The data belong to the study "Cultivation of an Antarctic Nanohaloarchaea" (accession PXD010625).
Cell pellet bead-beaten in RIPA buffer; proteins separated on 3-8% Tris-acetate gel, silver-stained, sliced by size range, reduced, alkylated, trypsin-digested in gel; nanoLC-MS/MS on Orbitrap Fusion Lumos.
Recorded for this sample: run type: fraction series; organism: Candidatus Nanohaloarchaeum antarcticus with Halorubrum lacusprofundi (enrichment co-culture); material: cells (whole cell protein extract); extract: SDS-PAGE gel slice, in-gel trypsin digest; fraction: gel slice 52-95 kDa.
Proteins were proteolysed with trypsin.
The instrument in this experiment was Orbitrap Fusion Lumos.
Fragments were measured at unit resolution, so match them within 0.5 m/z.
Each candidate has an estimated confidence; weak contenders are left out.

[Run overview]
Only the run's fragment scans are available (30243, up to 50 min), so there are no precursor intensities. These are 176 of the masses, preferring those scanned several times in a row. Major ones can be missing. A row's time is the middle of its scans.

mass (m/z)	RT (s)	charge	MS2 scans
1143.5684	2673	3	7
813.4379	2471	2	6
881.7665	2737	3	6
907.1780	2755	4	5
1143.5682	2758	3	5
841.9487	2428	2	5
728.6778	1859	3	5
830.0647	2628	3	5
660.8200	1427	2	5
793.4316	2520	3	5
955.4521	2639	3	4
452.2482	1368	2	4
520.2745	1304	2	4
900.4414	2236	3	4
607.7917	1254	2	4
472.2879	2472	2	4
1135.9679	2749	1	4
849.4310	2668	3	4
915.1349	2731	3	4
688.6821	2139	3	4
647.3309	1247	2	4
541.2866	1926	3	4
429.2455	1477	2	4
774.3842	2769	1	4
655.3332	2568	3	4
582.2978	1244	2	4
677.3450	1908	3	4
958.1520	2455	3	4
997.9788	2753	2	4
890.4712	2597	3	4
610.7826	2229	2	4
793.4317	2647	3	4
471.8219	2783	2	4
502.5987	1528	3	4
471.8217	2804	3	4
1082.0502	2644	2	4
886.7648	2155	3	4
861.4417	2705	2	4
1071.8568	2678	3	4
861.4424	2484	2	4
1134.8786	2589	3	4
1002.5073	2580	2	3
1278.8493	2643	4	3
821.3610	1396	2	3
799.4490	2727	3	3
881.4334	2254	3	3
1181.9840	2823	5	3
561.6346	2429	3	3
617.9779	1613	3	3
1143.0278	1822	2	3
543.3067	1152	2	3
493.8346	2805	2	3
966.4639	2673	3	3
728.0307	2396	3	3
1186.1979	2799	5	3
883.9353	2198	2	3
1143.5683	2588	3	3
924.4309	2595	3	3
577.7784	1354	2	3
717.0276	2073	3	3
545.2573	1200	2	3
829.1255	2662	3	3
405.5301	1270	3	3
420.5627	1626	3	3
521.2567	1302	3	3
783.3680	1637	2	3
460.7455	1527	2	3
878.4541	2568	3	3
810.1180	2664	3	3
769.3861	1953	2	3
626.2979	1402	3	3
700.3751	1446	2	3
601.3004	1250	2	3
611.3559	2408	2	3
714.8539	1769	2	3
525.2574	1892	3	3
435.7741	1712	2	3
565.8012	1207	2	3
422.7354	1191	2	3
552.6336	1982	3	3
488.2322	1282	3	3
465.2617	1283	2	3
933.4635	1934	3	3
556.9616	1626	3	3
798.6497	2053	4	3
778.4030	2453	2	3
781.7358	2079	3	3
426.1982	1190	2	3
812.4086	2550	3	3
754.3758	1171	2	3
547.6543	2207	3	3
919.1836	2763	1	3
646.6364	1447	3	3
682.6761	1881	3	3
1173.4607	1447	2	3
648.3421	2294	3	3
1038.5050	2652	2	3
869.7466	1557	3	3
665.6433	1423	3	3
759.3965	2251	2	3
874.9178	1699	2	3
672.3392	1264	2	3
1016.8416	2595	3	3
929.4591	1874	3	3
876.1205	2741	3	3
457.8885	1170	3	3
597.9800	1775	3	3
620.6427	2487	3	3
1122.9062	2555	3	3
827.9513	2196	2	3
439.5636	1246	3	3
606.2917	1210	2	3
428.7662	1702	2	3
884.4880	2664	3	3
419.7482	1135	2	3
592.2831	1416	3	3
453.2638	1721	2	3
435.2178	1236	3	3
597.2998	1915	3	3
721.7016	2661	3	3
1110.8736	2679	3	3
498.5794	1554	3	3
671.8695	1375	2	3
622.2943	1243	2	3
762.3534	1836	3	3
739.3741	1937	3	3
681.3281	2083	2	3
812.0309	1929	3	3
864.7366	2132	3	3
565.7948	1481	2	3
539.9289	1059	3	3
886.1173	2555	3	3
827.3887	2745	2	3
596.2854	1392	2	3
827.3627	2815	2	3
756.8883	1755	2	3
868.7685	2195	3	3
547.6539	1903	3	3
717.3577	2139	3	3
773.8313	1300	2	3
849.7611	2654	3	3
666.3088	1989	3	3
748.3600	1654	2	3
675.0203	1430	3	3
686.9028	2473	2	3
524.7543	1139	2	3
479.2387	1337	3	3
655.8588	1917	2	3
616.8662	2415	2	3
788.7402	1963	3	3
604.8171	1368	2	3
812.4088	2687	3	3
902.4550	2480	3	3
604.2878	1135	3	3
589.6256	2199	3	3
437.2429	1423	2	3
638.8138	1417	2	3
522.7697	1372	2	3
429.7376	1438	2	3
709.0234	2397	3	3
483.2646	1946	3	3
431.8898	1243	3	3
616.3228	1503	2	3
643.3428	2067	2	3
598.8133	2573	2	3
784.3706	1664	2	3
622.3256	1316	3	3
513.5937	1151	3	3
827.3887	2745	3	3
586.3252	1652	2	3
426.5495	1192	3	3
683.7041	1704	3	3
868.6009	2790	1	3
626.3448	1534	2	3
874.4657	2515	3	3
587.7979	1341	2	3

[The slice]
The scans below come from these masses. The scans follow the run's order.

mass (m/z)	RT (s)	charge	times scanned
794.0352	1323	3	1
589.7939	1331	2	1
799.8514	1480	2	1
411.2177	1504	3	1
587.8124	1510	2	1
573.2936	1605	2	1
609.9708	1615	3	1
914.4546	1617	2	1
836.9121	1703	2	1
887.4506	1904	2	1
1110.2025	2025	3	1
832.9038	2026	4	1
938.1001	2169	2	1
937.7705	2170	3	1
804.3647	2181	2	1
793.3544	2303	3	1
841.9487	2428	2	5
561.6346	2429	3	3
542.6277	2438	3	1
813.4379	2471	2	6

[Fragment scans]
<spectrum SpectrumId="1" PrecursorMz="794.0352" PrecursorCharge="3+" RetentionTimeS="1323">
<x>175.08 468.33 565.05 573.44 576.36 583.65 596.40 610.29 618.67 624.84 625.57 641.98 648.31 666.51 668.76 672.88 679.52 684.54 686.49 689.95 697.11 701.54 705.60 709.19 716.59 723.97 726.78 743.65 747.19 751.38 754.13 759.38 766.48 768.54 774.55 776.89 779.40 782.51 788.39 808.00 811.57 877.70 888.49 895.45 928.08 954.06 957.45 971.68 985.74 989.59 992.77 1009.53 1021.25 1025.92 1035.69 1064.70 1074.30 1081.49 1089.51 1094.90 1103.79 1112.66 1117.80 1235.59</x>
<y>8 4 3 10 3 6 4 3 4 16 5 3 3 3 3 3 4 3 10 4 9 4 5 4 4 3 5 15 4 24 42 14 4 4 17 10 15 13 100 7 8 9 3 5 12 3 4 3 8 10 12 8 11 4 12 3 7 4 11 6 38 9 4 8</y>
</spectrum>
Proposed sequence: ESYETRENPERTEYQGVHR (prob. 99%)
Marked peaks: y1 at 175.08; y4 at 468.33; y5 at 596.40; y6 at 759.38; y7 at 888.49; y8 at 989.59; y9^2 at 573.44; y11^2 at 686.49; y12^2 at 743.65; y13^2 at 808.00; y15^3 at 624.84; y18^3 at 751.38; b5 at 610.29; b6 at 766.48; b7 at 895.45; b8 at 1009.53; b10 at 1235.59; b13^2 at 811.57; b16^2 at 985.74; b18^2 at 1103.79; b9-NH3 at 1089.51; prec-H2O^3 at 788.39

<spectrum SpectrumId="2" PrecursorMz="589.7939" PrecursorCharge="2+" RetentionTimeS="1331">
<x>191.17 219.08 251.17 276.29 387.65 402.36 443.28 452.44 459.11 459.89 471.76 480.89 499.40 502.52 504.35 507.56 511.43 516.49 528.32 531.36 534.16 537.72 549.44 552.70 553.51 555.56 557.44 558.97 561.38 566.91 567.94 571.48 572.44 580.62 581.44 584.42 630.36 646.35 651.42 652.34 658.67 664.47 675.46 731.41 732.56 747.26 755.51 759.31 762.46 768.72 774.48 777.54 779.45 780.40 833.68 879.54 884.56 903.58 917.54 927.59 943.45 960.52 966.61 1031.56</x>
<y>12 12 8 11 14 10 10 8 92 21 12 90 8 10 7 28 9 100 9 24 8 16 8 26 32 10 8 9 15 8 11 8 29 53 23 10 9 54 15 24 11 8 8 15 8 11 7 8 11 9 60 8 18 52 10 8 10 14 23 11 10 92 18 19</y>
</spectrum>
Proposed sequence: FAGEKDENLR (prob. 99%)
Marked peaks: y3 at 402.36; y4 at 531.36; y5 at 646.35; y6 at 774.48; y7 at 903.58; y7^2 at 452.44; y8 at 960.52; y8^2 at 480.89; y9 at 1031.56; y9^2 at 516.49; b2 at 219.08; b3 at 276.29; b7 at 777.54; y8-NH3 at 943.45; b6-H2O at 630.36; b7-H2O at 759.31; a2 at 191.17; prec-H2O^2 at 580.62

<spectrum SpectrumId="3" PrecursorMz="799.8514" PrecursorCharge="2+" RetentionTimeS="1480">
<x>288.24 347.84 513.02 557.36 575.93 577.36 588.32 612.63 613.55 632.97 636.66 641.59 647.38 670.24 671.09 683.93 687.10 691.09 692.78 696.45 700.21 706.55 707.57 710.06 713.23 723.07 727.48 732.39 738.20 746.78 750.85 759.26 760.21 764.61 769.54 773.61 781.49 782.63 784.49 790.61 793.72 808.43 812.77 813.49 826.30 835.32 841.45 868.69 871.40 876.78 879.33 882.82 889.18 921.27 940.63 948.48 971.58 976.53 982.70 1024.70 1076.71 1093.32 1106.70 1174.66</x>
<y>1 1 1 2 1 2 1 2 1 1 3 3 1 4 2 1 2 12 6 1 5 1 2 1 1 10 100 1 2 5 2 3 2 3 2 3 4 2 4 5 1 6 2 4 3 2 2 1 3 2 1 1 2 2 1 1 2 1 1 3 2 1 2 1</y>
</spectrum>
Proposed sequence: none found

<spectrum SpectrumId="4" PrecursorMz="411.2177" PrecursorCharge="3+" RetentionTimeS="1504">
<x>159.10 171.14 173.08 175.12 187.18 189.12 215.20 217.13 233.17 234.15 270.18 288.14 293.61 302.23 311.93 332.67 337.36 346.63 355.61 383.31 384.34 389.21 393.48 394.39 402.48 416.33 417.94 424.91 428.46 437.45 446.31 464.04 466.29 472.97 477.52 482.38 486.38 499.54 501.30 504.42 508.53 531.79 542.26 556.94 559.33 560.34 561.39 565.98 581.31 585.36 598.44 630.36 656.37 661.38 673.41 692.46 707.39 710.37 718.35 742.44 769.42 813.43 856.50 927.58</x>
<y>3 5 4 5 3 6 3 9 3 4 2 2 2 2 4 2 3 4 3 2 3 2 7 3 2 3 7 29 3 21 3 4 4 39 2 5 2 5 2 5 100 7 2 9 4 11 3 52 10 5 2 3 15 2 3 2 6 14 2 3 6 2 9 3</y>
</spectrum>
Proposed sequence: TDAASLAD(+57.02)RVR (prob. 85%)
Marked peaks: y1 at 175.12; y5 at 673.41; y5^2 at 337.36; y7^2 at 437.45; y8^2 at 472.97; y9^2 at 508.53; y10^2 at 565.98; b2 at 217.13; b3 at 288.14; b5 at 446.31; b6 at 559.33; b7 at 630.36; y5-NH3 at 656.37; y7-NH3 at 856.50; y10-H2O^2 at 556.94; b3-H2O at 270.18; a2 at 189.12

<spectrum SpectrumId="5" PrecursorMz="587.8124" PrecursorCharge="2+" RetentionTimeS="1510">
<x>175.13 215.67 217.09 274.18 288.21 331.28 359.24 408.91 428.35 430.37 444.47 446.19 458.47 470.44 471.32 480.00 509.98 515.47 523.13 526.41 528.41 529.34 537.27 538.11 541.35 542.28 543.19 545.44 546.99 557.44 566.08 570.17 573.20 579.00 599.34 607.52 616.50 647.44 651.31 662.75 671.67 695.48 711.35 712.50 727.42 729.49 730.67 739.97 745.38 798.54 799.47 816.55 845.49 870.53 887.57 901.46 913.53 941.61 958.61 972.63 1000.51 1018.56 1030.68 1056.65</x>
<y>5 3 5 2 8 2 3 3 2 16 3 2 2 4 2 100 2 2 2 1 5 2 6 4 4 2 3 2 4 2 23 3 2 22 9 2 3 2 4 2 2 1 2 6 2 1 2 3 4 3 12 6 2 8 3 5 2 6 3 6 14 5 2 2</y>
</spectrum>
Compared with scan 4, this peptide measures about 57.02 Da lighter. Shared peaks include that scan's b2, b3, b5 and y1. Shifted by that mass, divided by the ion's charge: that scan's y5 to 616.50, y7^2 to 408.91, y8^2 to 444.47, y9^2 to 480.00, y10^2 to 537.27.
Proposed sequence: TDAASLADRVR (prob. 99%)
Marked peaks: y1 at 175.13; y2 at 274.18; y3 at 430.37; y4 at 545.44; y5 at 616.50; y7 at 816.55; y7^2 at 408.91; y8 at 887.57; y8^2 at 444.47; y9 at 958.61; y9^2 at 480.00; y10^2 at 537.27; b2 at 217.09; b3 at 288.21; b4 at 359.24; b5 at 446.19; b8 at 745.38; b9 at 901.46; b10 at 1000.51; y5-NH3 at 599.34; y6-NH3 at 712.50; y7-H2O at 798.54; y7-NH3 at 799.47; y8-NH3 at 870.53; y9-NH3 at 941.61; y10-NH3 at 1056.65; b5-H2O at 428.35; b6-H2O at 541.35; b8-H2O at 727.42; prec-H2O^2 at 579.00; b6-H2O+i at 542.28

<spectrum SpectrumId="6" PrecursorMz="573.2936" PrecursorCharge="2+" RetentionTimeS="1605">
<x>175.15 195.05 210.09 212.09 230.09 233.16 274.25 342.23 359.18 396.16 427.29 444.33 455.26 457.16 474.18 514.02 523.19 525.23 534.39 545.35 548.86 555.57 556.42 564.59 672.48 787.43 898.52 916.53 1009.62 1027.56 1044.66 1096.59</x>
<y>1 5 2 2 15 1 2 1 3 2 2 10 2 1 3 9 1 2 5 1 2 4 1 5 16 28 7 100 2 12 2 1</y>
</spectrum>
Proposed sequence: TQEDVEGIVR (prob. 99%)
Marked peaks: y1 at 175.15; y2 at 274.25; y4 at 444.33; y6 at 672.48; y7 at 787.43; y8 at 916.53; b2 at 230.09; b3 at 359.18; b4 at 474.18; y4-NH3 at 427.29; y8-H2O at 898.52; y9-NH3 at 1027.56; y9-H2O^2 at 514.02; b2-H2O at 212.09; b4-NH3 at 457.16

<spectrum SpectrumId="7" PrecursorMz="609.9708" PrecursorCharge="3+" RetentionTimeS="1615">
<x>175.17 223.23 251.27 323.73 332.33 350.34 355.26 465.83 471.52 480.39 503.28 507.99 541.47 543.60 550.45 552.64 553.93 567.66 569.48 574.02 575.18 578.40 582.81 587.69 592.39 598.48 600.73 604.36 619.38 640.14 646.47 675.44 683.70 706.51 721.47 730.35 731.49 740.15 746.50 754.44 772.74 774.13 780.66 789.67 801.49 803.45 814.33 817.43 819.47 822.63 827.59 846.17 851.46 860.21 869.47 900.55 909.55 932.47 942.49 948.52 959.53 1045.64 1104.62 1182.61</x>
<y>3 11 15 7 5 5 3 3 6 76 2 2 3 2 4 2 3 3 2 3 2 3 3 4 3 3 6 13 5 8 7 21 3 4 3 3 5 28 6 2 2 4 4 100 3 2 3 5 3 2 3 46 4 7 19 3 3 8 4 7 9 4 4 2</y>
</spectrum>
Proposed sequence: HLVEAGFDPTDSEVRR (prob. 99%)
Marked peaks: y1 at 175.17; y5 at 646.47; y5^2 at 323.73; y8 at 959.53; y8^2 at 480.39; y11^2 at 640.14; y12^2 at 675.44; y13^2 at 740.15; y14^2 at 789.67; y15^2 at 846.17; b2 at 251.27; b3 at 350.34; b5 at 550.45; b7 at 754.44; b8 at 869.47; b11 at 1182.61; b15^2 at 827.59; y4-H2O at 541.47; b3-H2O at 332.33; b8-H2O at 851.46; b9-H2O at 948.52; a2 at 223.23; prec-H2O^3 at 604.36

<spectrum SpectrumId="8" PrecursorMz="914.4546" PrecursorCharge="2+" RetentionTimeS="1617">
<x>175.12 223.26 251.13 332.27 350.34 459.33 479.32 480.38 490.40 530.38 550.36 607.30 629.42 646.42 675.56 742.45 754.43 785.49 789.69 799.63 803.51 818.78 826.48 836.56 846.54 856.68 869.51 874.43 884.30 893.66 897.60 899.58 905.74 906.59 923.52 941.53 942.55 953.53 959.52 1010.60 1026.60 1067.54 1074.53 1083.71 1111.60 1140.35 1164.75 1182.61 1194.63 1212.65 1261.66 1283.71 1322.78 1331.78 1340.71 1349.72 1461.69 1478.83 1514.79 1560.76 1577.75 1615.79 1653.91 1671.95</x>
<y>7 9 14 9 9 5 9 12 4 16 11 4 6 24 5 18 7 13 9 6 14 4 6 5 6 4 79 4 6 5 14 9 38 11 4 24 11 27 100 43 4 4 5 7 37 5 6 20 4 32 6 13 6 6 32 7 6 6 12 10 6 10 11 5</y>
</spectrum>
The same neutral mass as scan 7, at another charge and at about the same time. Recurring here: that scan's b8, b11, y1, y5, y8, y8^2, y12^2 and y14^2.
Proposed sequence: HLVEAGFDPTDSEVRR (prob. 99%)
Marked peaks: y1 at 175.12; y5 at 646.42; y8 at 959.52; y8^2 at 480.38; y9 at 1074.53; y12 at 1349.72; y12^2 at 675.56; y13 at 1478.83; y14 at 1577.75; y14^2 at 789.69; b2 at 251.13; b3 at 350.34; b4 at 479.32; b5 at 550.36; b6 at 607.30; b7 at 754.43; b8 at 869.51; b10 at 1067.54; b11 at 1182.61; b15 at 1653.91; y5-NH3 at 629.42; y8-H2O at 941.53; y11-NH3 at 1261.66; y12-H2O at 1331.78; y13-NH3 at 1461.69; y14-NH3 at 1560.76; b3-H2O at 332.27; a2 at 223.26; prec-H2O^2 at 905.74

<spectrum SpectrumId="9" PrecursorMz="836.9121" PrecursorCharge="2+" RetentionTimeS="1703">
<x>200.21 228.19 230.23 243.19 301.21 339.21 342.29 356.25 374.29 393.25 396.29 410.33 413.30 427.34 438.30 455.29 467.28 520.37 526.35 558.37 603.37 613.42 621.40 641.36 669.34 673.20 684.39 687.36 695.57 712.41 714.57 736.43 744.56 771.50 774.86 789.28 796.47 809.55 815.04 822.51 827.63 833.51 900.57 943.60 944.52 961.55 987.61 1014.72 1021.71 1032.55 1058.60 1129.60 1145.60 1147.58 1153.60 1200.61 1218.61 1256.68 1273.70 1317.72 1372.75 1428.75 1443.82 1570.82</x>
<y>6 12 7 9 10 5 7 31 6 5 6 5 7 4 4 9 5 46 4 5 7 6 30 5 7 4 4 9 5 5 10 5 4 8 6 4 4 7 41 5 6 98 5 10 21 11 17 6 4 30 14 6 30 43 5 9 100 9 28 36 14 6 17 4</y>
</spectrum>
Proposed sequence: unassigned

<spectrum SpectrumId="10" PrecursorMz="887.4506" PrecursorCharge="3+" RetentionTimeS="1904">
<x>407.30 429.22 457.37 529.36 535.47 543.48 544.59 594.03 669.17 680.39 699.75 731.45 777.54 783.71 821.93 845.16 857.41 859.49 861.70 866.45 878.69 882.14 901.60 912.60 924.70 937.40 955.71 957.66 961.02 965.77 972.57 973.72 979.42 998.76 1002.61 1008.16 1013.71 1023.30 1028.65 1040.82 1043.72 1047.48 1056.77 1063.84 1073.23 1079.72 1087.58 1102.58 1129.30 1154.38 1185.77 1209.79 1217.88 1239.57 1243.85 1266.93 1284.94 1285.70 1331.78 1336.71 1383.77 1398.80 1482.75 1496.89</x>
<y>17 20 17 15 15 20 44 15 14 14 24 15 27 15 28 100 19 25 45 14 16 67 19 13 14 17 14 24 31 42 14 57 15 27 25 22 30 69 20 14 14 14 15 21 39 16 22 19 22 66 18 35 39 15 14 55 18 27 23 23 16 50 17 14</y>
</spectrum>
Proposed sequence: KPQYVDQIPNQFDGNTRELLER (prob. 90%)
Marked peaks: y9 at 1087.58; y9^2 at 544.59; y14^2 at 845.16; y15^2 at 901.60; y16^2 at 965.77; y17^2 at 1023.30; y19^2 at 1154.38; y20^2 at 1217.88; y21^2 at 1266.93; b6 at 731.45; b7 at 859.49; b8 at 972.57; b9^2 at 535.47; b21^2 at 1243.85

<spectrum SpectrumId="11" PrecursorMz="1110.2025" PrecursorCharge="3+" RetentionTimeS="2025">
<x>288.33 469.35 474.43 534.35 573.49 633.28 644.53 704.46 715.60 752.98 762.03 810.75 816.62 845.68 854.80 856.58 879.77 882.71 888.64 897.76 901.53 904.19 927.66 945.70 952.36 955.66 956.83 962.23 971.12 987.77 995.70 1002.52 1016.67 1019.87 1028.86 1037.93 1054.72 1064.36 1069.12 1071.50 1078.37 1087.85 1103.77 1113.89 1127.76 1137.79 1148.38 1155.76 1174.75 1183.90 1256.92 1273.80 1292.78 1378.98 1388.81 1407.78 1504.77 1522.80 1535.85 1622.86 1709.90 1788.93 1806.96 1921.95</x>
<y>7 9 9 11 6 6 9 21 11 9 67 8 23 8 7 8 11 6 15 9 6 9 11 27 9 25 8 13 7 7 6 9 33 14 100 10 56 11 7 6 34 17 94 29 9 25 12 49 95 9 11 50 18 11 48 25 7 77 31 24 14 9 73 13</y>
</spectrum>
Proposed sequence: IENVDREVVTHDDPSSFDVASAETAAVGELR (prob. 99%)
Marked peaks: y2 at 288.33; y4 at 474.43; y5 at 573.49; y6 at 644.53; y7 at 715.60; y8 at 816.62; y9 at 945.70; y10 at 1016.67; y11 at 1103.77; y12 at 1174.75; y13 at 1273.80; y14 at 1388.81; y15 at 1535.85; y16 at 1622.86; y17 at 1709.90; y18 at 1806.96; y18^2 at 904.19; y19 at 1921.95; y21^2 at 1087.85; b7 at 856.58; b8 at 955.66; b9 at 1054.72; b10 at 1155.76; b11 at 1292.78; b12 at 1407.78; b12^2 at 704.46; b13 at 1522.80; b13^2 at 762.03; b14^2 at 810.75; b16^2 at 897.76; b17^2 at 971.12; b18^2 at 1028.86; b19^2 at 1078.37; b20^2 at 1113.89; b26^2 at 1378.98; b10-H2O at 1137.79; b13-H2O at 1504.77; b16-H2O^2 at 888.64; b19-H2O^2 at 1069.12; b21-H2O^2 at 1148.38; b22-H2O^2 at 1183.90; a10 at 1127.76; y9-H2O or a8 at 927.66; b8+i at 956.83

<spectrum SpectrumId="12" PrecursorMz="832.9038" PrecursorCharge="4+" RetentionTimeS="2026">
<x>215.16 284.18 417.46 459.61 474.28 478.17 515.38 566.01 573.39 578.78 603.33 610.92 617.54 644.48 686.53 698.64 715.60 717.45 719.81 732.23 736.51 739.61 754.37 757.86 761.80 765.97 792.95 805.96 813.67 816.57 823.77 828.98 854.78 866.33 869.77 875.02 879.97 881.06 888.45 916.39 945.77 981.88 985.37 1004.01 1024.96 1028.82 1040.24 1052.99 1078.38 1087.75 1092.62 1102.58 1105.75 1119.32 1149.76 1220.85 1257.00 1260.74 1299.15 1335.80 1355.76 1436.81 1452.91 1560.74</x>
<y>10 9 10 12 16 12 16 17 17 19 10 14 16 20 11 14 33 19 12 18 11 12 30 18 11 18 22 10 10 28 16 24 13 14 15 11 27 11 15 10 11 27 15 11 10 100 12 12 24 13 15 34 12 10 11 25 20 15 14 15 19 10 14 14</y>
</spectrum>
The same neutral mass as scan 11, in a different charge state and at about the same time. Shared peaks include that scan's b18^2, b19^2, y4, y5, y6, y7, y8 and y21^2.
Proposed sequence: IENVDREVVTHDDPSSFDVASAETAAVGELR (prob. 90%)
Marked peaks: y3 at 417.46; y4 at 474.28; y5 at 573.39; y6 at 644.48; y7 at 715.60; y8 at 816.57; y21^2 at 1087.75; b18^2 at 1028.82; b19^2 at 1078.38; a2 at 215.16

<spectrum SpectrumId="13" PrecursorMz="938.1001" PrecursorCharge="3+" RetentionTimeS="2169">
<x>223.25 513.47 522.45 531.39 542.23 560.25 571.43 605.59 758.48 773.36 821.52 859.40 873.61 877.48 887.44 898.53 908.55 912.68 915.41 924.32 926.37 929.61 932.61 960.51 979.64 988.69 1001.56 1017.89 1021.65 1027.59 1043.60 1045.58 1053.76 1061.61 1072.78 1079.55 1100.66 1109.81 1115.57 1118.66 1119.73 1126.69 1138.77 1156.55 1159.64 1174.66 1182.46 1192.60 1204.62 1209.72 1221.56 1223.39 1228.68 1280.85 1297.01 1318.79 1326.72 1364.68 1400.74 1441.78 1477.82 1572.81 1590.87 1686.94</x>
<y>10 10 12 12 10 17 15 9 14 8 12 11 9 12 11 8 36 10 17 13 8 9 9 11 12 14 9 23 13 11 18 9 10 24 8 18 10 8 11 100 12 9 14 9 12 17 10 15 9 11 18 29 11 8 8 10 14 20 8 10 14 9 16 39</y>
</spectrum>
Proposed sequence: EKADSSSTATTIGDLIKEQMQ(+0.98)QNDNS (prob. 55%); EKADSSSTATTIGDLIKEQ(+0.98)MQQNDNS (prob. 10%); EKADSSSTATTIGDLIKEQMQQN(+0.98)DNS (prob. 5%); EKADSSSTATTIGDLIKEQMQQNDNS picked at isotope +1 (prob. 5%)
Deamidation and a 13C precursor both add about 1 Da.
Marked peaks under the best match: b5 at 531.39; b9 at 877.48; b11 at 1079.55; b12 at 1192.60; b14 at 1364.68; b15 at 1477.82; b16 at 1590.87; b19^2 at 988.69; b21^2 at 1118.66; y5-NH3 at 560.25; y10-H2O at 1204.62; b9-H2O at 859.40; b10-H2O at 960.51; b11-H2O at 1061.61; b12-H2O at 1174.66; b16-H2O at 1572.81; b19-H2O^2 at 979.64; b21-H2O^2 at 1109.81

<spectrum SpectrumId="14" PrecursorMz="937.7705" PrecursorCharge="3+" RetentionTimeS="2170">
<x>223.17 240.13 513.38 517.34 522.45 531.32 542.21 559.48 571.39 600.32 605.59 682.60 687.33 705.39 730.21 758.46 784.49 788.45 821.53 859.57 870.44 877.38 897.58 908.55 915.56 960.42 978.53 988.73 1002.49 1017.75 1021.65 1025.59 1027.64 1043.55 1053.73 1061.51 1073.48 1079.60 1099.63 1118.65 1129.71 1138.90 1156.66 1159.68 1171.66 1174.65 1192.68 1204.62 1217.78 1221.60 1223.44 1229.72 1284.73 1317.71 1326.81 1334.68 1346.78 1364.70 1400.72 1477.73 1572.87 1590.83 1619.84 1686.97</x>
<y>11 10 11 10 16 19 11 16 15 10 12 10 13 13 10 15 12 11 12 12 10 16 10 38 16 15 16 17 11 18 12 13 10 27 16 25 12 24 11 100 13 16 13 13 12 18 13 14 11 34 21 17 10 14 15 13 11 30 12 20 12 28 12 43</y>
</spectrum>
Proposed sequence: EKADSSSTATTIGDLIKEQMQQNDNS (prob. 90%)
Marked peaks: y10 at 1221.60; y11 at 1334.68; y14 at 1619.84; b5 at 531.32; b9 at 877.38; b10 at 978.53; b11 at 1079.60; b12 at 1192.68; b14 at 1364.70; b15 at 1477.73; b16 at 1590.83; b19^2 at 988.73; y16-H2O^2 at 908.55; b2-H2O at 240.13; b5-H2O at 513.38; b6-H2O at 600.32; b8-H2O at 788.45; b10-H2O at 960.42; b11-H2O at 1061.51; b12-H2O at 1174.65; b16-H2O at 1572.87; b18-H2O^2 at 915.56; b7-H2O or y6-H2O at 687.33; y6 or b7 at 705.39

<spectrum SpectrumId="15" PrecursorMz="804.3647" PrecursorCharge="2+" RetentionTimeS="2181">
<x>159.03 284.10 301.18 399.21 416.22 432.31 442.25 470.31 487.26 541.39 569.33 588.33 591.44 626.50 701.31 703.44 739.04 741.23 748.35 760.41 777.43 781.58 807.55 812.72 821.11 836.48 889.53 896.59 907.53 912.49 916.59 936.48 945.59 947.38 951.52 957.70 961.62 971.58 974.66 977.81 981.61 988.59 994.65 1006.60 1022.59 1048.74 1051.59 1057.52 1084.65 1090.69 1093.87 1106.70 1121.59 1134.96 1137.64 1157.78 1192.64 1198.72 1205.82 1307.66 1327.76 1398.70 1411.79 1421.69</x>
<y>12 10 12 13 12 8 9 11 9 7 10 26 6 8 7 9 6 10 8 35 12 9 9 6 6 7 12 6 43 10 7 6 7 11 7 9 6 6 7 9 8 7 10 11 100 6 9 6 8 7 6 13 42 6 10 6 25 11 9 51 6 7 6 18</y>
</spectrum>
Proposed sequence: WNDAVDFGDGVWAR (prob. 99%)
Marked peaks: y3 at 432.31; y5 at 588.33; y6 at 703.44; y7 at 760.41; y8 at 907.53; y9 at 1022.59; y10 at 1121.59; y11 at 1192.64; y12 at 1307.66; y13 at 1421.69; b2 at 301.18; b3 at 416.22; b4 at 487.26; b6 at 701.31; y8-H2O at 889.53; b2-NH3 at 284.10; b3-NH3 at 399.21; b4-NH3 at 470.31; b5-NH3 at 569.33

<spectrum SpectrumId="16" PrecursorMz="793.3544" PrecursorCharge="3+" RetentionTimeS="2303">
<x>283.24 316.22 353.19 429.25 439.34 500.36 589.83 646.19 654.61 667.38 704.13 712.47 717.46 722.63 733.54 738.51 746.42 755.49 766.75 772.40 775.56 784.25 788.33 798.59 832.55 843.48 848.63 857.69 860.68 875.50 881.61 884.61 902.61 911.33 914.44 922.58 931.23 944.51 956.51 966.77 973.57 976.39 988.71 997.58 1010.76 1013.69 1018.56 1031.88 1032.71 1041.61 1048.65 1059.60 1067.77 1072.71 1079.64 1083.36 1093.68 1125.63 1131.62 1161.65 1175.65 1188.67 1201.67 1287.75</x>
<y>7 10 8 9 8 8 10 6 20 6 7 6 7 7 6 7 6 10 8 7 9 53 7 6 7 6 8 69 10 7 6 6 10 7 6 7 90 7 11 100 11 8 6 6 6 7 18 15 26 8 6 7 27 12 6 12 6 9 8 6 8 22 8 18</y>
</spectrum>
Proposed sequence: EDAMAFFGSDEFRETVQWGR (prob. 99%)
Marked peaks: y7 at 875.50; y9^2 at 589.83; y10^2 at 654.61; y12^2 at 755.49; y13^2 at 784.25; y14^2 at 857.69; y15^2 at 931.23; y16^2 at 966.77; y18^2 at 1067.77; b3 at 316.22; b9 at 956.51; y8-H2O at 1013.69; y9-NH3 at 1161.65; b4-H2O at 429.25; b5-H2O at 500.36; y17^2 or y8 at 1031.88

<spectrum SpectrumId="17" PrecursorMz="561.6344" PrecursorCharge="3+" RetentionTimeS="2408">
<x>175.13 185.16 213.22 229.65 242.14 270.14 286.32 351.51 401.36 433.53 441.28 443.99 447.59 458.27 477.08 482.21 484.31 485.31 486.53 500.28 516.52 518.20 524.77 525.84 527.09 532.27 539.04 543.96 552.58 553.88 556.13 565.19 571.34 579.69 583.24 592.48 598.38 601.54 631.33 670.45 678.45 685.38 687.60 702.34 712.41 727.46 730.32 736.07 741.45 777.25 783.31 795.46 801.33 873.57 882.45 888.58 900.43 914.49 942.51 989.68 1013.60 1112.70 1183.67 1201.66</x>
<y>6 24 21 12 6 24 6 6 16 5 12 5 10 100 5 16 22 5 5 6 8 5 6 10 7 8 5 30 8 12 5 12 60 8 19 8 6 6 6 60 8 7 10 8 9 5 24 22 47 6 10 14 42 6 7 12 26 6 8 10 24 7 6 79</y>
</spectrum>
Proposed sequence: LVPD(+57.02)PDTFAVLPWR (prob. 65%); (+57.02)-LVPDPDTFAVLPWR (prob. 25%)
Positional isomers that this scan does not fully resolve.
Marked peaks under the best match: y1 at 175.13; y3 at 458.27; y3^2 at 229.65; y4 at 571.34; y4^2 at 286.32; y5 at 670.45; y6 at 741.45; y7 at 888.58; y8 at 989.68; y10 at 1201.66; y10^2 at 601.54; y11^2 at 687.60; y12^2 at 736.07; b2 at 213.22; b4 at 482.21; b7 at 795.46; b8 at 942.51; b9 at 1013.60; b10 at 1112.70; y3-NH3 at 441.28; y9-H2O^2 at 543.96; y10-H2O at 1183.67; y10-H2O^2 at 592.48; y11-H2O^2 at 678.45; a2 at 185.16

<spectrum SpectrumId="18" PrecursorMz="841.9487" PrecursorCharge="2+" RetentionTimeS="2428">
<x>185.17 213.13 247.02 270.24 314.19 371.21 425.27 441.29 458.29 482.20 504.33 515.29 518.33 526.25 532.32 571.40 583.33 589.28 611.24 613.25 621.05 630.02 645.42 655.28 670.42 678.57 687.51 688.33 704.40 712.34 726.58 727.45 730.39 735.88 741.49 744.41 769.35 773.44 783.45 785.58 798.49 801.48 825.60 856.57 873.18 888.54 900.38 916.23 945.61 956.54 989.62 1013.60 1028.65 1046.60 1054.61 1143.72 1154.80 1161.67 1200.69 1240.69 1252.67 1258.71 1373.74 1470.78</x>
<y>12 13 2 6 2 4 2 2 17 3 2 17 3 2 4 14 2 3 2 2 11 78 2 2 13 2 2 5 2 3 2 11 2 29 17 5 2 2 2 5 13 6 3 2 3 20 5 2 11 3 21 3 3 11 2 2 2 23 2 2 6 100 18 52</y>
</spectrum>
Proposed sequence: LVPDPD(+57.02)TFAVLPWR (prob. 65%)
Marked peaks: y3 at 458.29; y4 at 571.40; y5 at 670.42; y6 at 741.49; y7 at 888.54; y8 at 989.62; y9 at 1161.67; y10 at 1258.71; y10^2 at 630.02; y11 at 1373.74; y11^2 at 687.51; y12 at 1470.78; y12^2 at 735.88; y13^2 at 785.58; b2 at 213.13; b4 at 425.27; b9 at 1013.60; y3-NH3 at 441.29; y9-H2O at 1143.72; y10-H2O at 1240.69; y10-H2O^2 at 621.05; b5-H2O at 504.33; a2 at 185.17

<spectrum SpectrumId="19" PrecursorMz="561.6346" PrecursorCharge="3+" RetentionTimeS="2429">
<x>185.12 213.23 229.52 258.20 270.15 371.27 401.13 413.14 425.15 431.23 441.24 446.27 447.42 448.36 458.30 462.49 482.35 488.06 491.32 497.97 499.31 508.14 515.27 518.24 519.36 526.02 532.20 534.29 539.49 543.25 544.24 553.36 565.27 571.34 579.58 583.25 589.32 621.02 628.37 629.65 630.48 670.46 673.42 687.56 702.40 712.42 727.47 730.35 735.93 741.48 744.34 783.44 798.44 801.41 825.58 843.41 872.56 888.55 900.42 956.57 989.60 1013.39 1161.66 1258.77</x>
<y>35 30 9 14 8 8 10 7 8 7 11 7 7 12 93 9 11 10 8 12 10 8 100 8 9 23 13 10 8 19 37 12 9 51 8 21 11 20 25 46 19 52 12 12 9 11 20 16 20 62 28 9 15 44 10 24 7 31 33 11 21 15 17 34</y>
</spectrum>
Proposed sequence: LVPDPD(+57.02)TFAVLPWR (prob. 70%)
Marked peaks: y3 at 458.30; y4 at 571.34; y5 at 670.46; y6 at 741.48; y6^2 at 371.27; y7 at 888.55; y8 at 989.60; y9 at 1161.66; y10 at 1258.77; y10^2 at 629.65; y11^2 at 687.56; y12^2 at 735.93; b2 at 213.23; b4 at 425.15; y3-NH3 at 441.24; y4-H2O at 553.36; y10-H2O^2 at 621.02; a2 at 185.12

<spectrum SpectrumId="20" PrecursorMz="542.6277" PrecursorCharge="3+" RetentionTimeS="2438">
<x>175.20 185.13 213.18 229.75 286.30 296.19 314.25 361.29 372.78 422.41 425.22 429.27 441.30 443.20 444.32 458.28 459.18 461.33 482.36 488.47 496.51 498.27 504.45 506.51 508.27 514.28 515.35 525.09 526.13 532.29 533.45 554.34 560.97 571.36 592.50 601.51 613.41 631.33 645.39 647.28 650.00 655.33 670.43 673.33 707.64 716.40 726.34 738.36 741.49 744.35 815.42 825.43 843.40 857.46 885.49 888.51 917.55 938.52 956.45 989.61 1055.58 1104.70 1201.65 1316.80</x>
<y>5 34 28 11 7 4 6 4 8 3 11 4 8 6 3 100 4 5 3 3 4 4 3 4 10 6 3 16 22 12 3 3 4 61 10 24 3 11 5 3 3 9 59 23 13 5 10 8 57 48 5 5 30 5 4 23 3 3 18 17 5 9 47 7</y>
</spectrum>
Proposed sequence: LVPDPDTFAVLPWR (prob. 99%)
Marked peaks: y1 at 175.20; y2 at 361.29; y3 at 458.28; y3^2 at 229.75; y4 at 571.36; y4^2 at 286.30; y5 at 670.43; y6 at 741.49; y7 at 888.51; y8 at 989.61; y9 at 1104.70; y10 at 1201.65; y10^2 at 601.51; y11 at 1316.80; y12^2 at 707.64; b2 at 213.18; b4 at 425.22; b7 at 738.36; b8 at 885.49; b8^2 at 443.20; b9 at 956.45; b10 at 1055.58; b13^2 at 726.34; y3-NH3 at 441.30; y4-NH3 at 554.34; y10-H2O^2 at 592.50; b9-H2O at 938.52; a2 at 185.13; y3+i at 459.18

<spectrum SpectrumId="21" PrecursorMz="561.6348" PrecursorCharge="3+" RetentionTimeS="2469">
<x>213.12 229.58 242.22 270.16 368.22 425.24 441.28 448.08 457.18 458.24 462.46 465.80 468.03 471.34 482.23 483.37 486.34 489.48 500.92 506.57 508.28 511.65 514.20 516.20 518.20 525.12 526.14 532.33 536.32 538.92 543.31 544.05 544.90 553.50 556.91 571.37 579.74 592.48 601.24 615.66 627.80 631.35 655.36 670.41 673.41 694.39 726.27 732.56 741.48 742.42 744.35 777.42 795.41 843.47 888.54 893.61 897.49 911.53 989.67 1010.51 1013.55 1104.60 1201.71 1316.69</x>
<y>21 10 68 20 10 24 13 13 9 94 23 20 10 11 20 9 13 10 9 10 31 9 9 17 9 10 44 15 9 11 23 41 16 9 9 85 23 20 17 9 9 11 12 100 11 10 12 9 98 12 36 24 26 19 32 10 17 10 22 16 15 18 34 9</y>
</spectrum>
Proposed sequence: (+57.02)-LVPDPDTFAVLPWR (prob. 45%); LVPD(+57.02)PDTFAVLPWR (prob. 25%)
Positional isomers that this scan does not fully resolve.
Marked peaks under the best match: y3 at 458.24; y4 at 571.37; y5 at 670.41; y6 at 741.48; y7 at 888.54; y8 at 989.67; y9 at 1104.60; y10 at 1201.71; y10^2 at 601.24; y11 at 1316.69; b2 at 270.16; b4 at 482.23; b6 at 694.39; b7 at 795.41; b9 at 1013.55; b10^2 at 556.91; y3-NH3 at 441.28; y8-H2O^2 at 486.34; y9-H2O^2 at 544.05; y10-H2O^2 at 592.48; b7-H2O at 777.42; a2 at 242.22; b4+i at 483.37; y6+i at 742.42

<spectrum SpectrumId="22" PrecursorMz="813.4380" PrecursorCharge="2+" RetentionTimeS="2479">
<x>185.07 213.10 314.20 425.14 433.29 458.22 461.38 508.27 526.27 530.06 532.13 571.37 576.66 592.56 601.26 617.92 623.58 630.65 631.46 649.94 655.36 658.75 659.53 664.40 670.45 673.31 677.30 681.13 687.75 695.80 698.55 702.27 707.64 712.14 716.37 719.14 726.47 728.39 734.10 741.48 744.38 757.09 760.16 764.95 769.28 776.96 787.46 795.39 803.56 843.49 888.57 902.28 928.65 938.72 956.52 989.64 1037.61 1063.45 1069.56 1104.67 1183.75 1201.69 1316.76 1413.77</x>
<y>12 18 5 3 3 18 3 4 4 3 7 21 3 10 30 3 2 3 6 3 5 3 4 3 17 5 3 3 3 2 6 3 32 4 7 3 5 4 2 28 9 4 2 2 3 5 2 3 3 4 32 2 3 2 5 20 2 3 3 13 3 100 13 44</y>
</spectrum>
Same neutral mass as scan 20, in a different charge state. Shared peaks include that scan's y6, y7, y8, y9, y10, y10^2, y11 and y12^2.
Proposed sequence: LVPDPDTFAVLPWR (prob. 99%)
Marked peaks: y3 at 458.22; y4 at 571.37; y5 at 670.45; y6 at 741.48; y7 at 888.57; y8 at 989.64; y9 at 1104.67; y10 at 1201.69; y10^2 at 601.26; y11 at 1316.76; y12 at 1413.77; y12^2 at 707.64; y13^2 at 757.09; b2 at 213.10; b4 at 425.14; b9 at 956.52; y10-H2O at 1183.75; y10-H2O^2 at 592.56; b10-H2O at 1037.61; a2 at 185.07

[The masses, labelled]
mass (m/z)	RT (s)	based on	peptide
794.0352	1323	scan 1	ESYETRENPERTEYQGVHR
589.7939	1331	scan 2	FAGEKDENLR
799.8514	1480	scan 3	unknown
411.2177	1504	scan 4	TDAASLAD(+57.02)RVR
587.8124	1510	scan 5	TDAASLADRVR
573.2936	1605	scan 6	TQEDVEGIVR
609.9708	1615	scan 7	HLVEAGFDPTDSEVRR
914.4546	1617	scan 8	HLVEAGFDPTDSEVRR
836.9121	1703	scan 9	unknown
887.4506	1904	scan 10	KPQYVDQIPNQFDGNTRELLER
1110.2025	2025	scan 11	IENVDREVVTHDDPSSFDVASAETAAVGELR
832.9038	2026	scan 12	IENVDREVVTHDDPSSFDVASAETAAVGELR
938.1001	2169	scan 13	EKADSSSTATTIGDLIKEQMQ(+0.98)QNDNS (uncertain)
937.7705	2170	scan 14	EKADSSSTATTIGDLIKEQMQQNDNS
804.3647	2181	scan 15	WNDAVDFGDGVWAR
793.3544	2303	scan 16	EDAMAFFGSDEFRETVQWGR
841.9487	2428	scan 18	LVPDPD(+57.02)TFAVLPWR (uncertain)
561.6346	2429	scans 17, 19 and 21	LVPDPD(+57.02)TFAVLPWR (uncertain)
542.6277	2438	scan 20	LVPDPDTFAVLPWR
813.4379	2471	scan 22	LVPDPDTFAVLPWR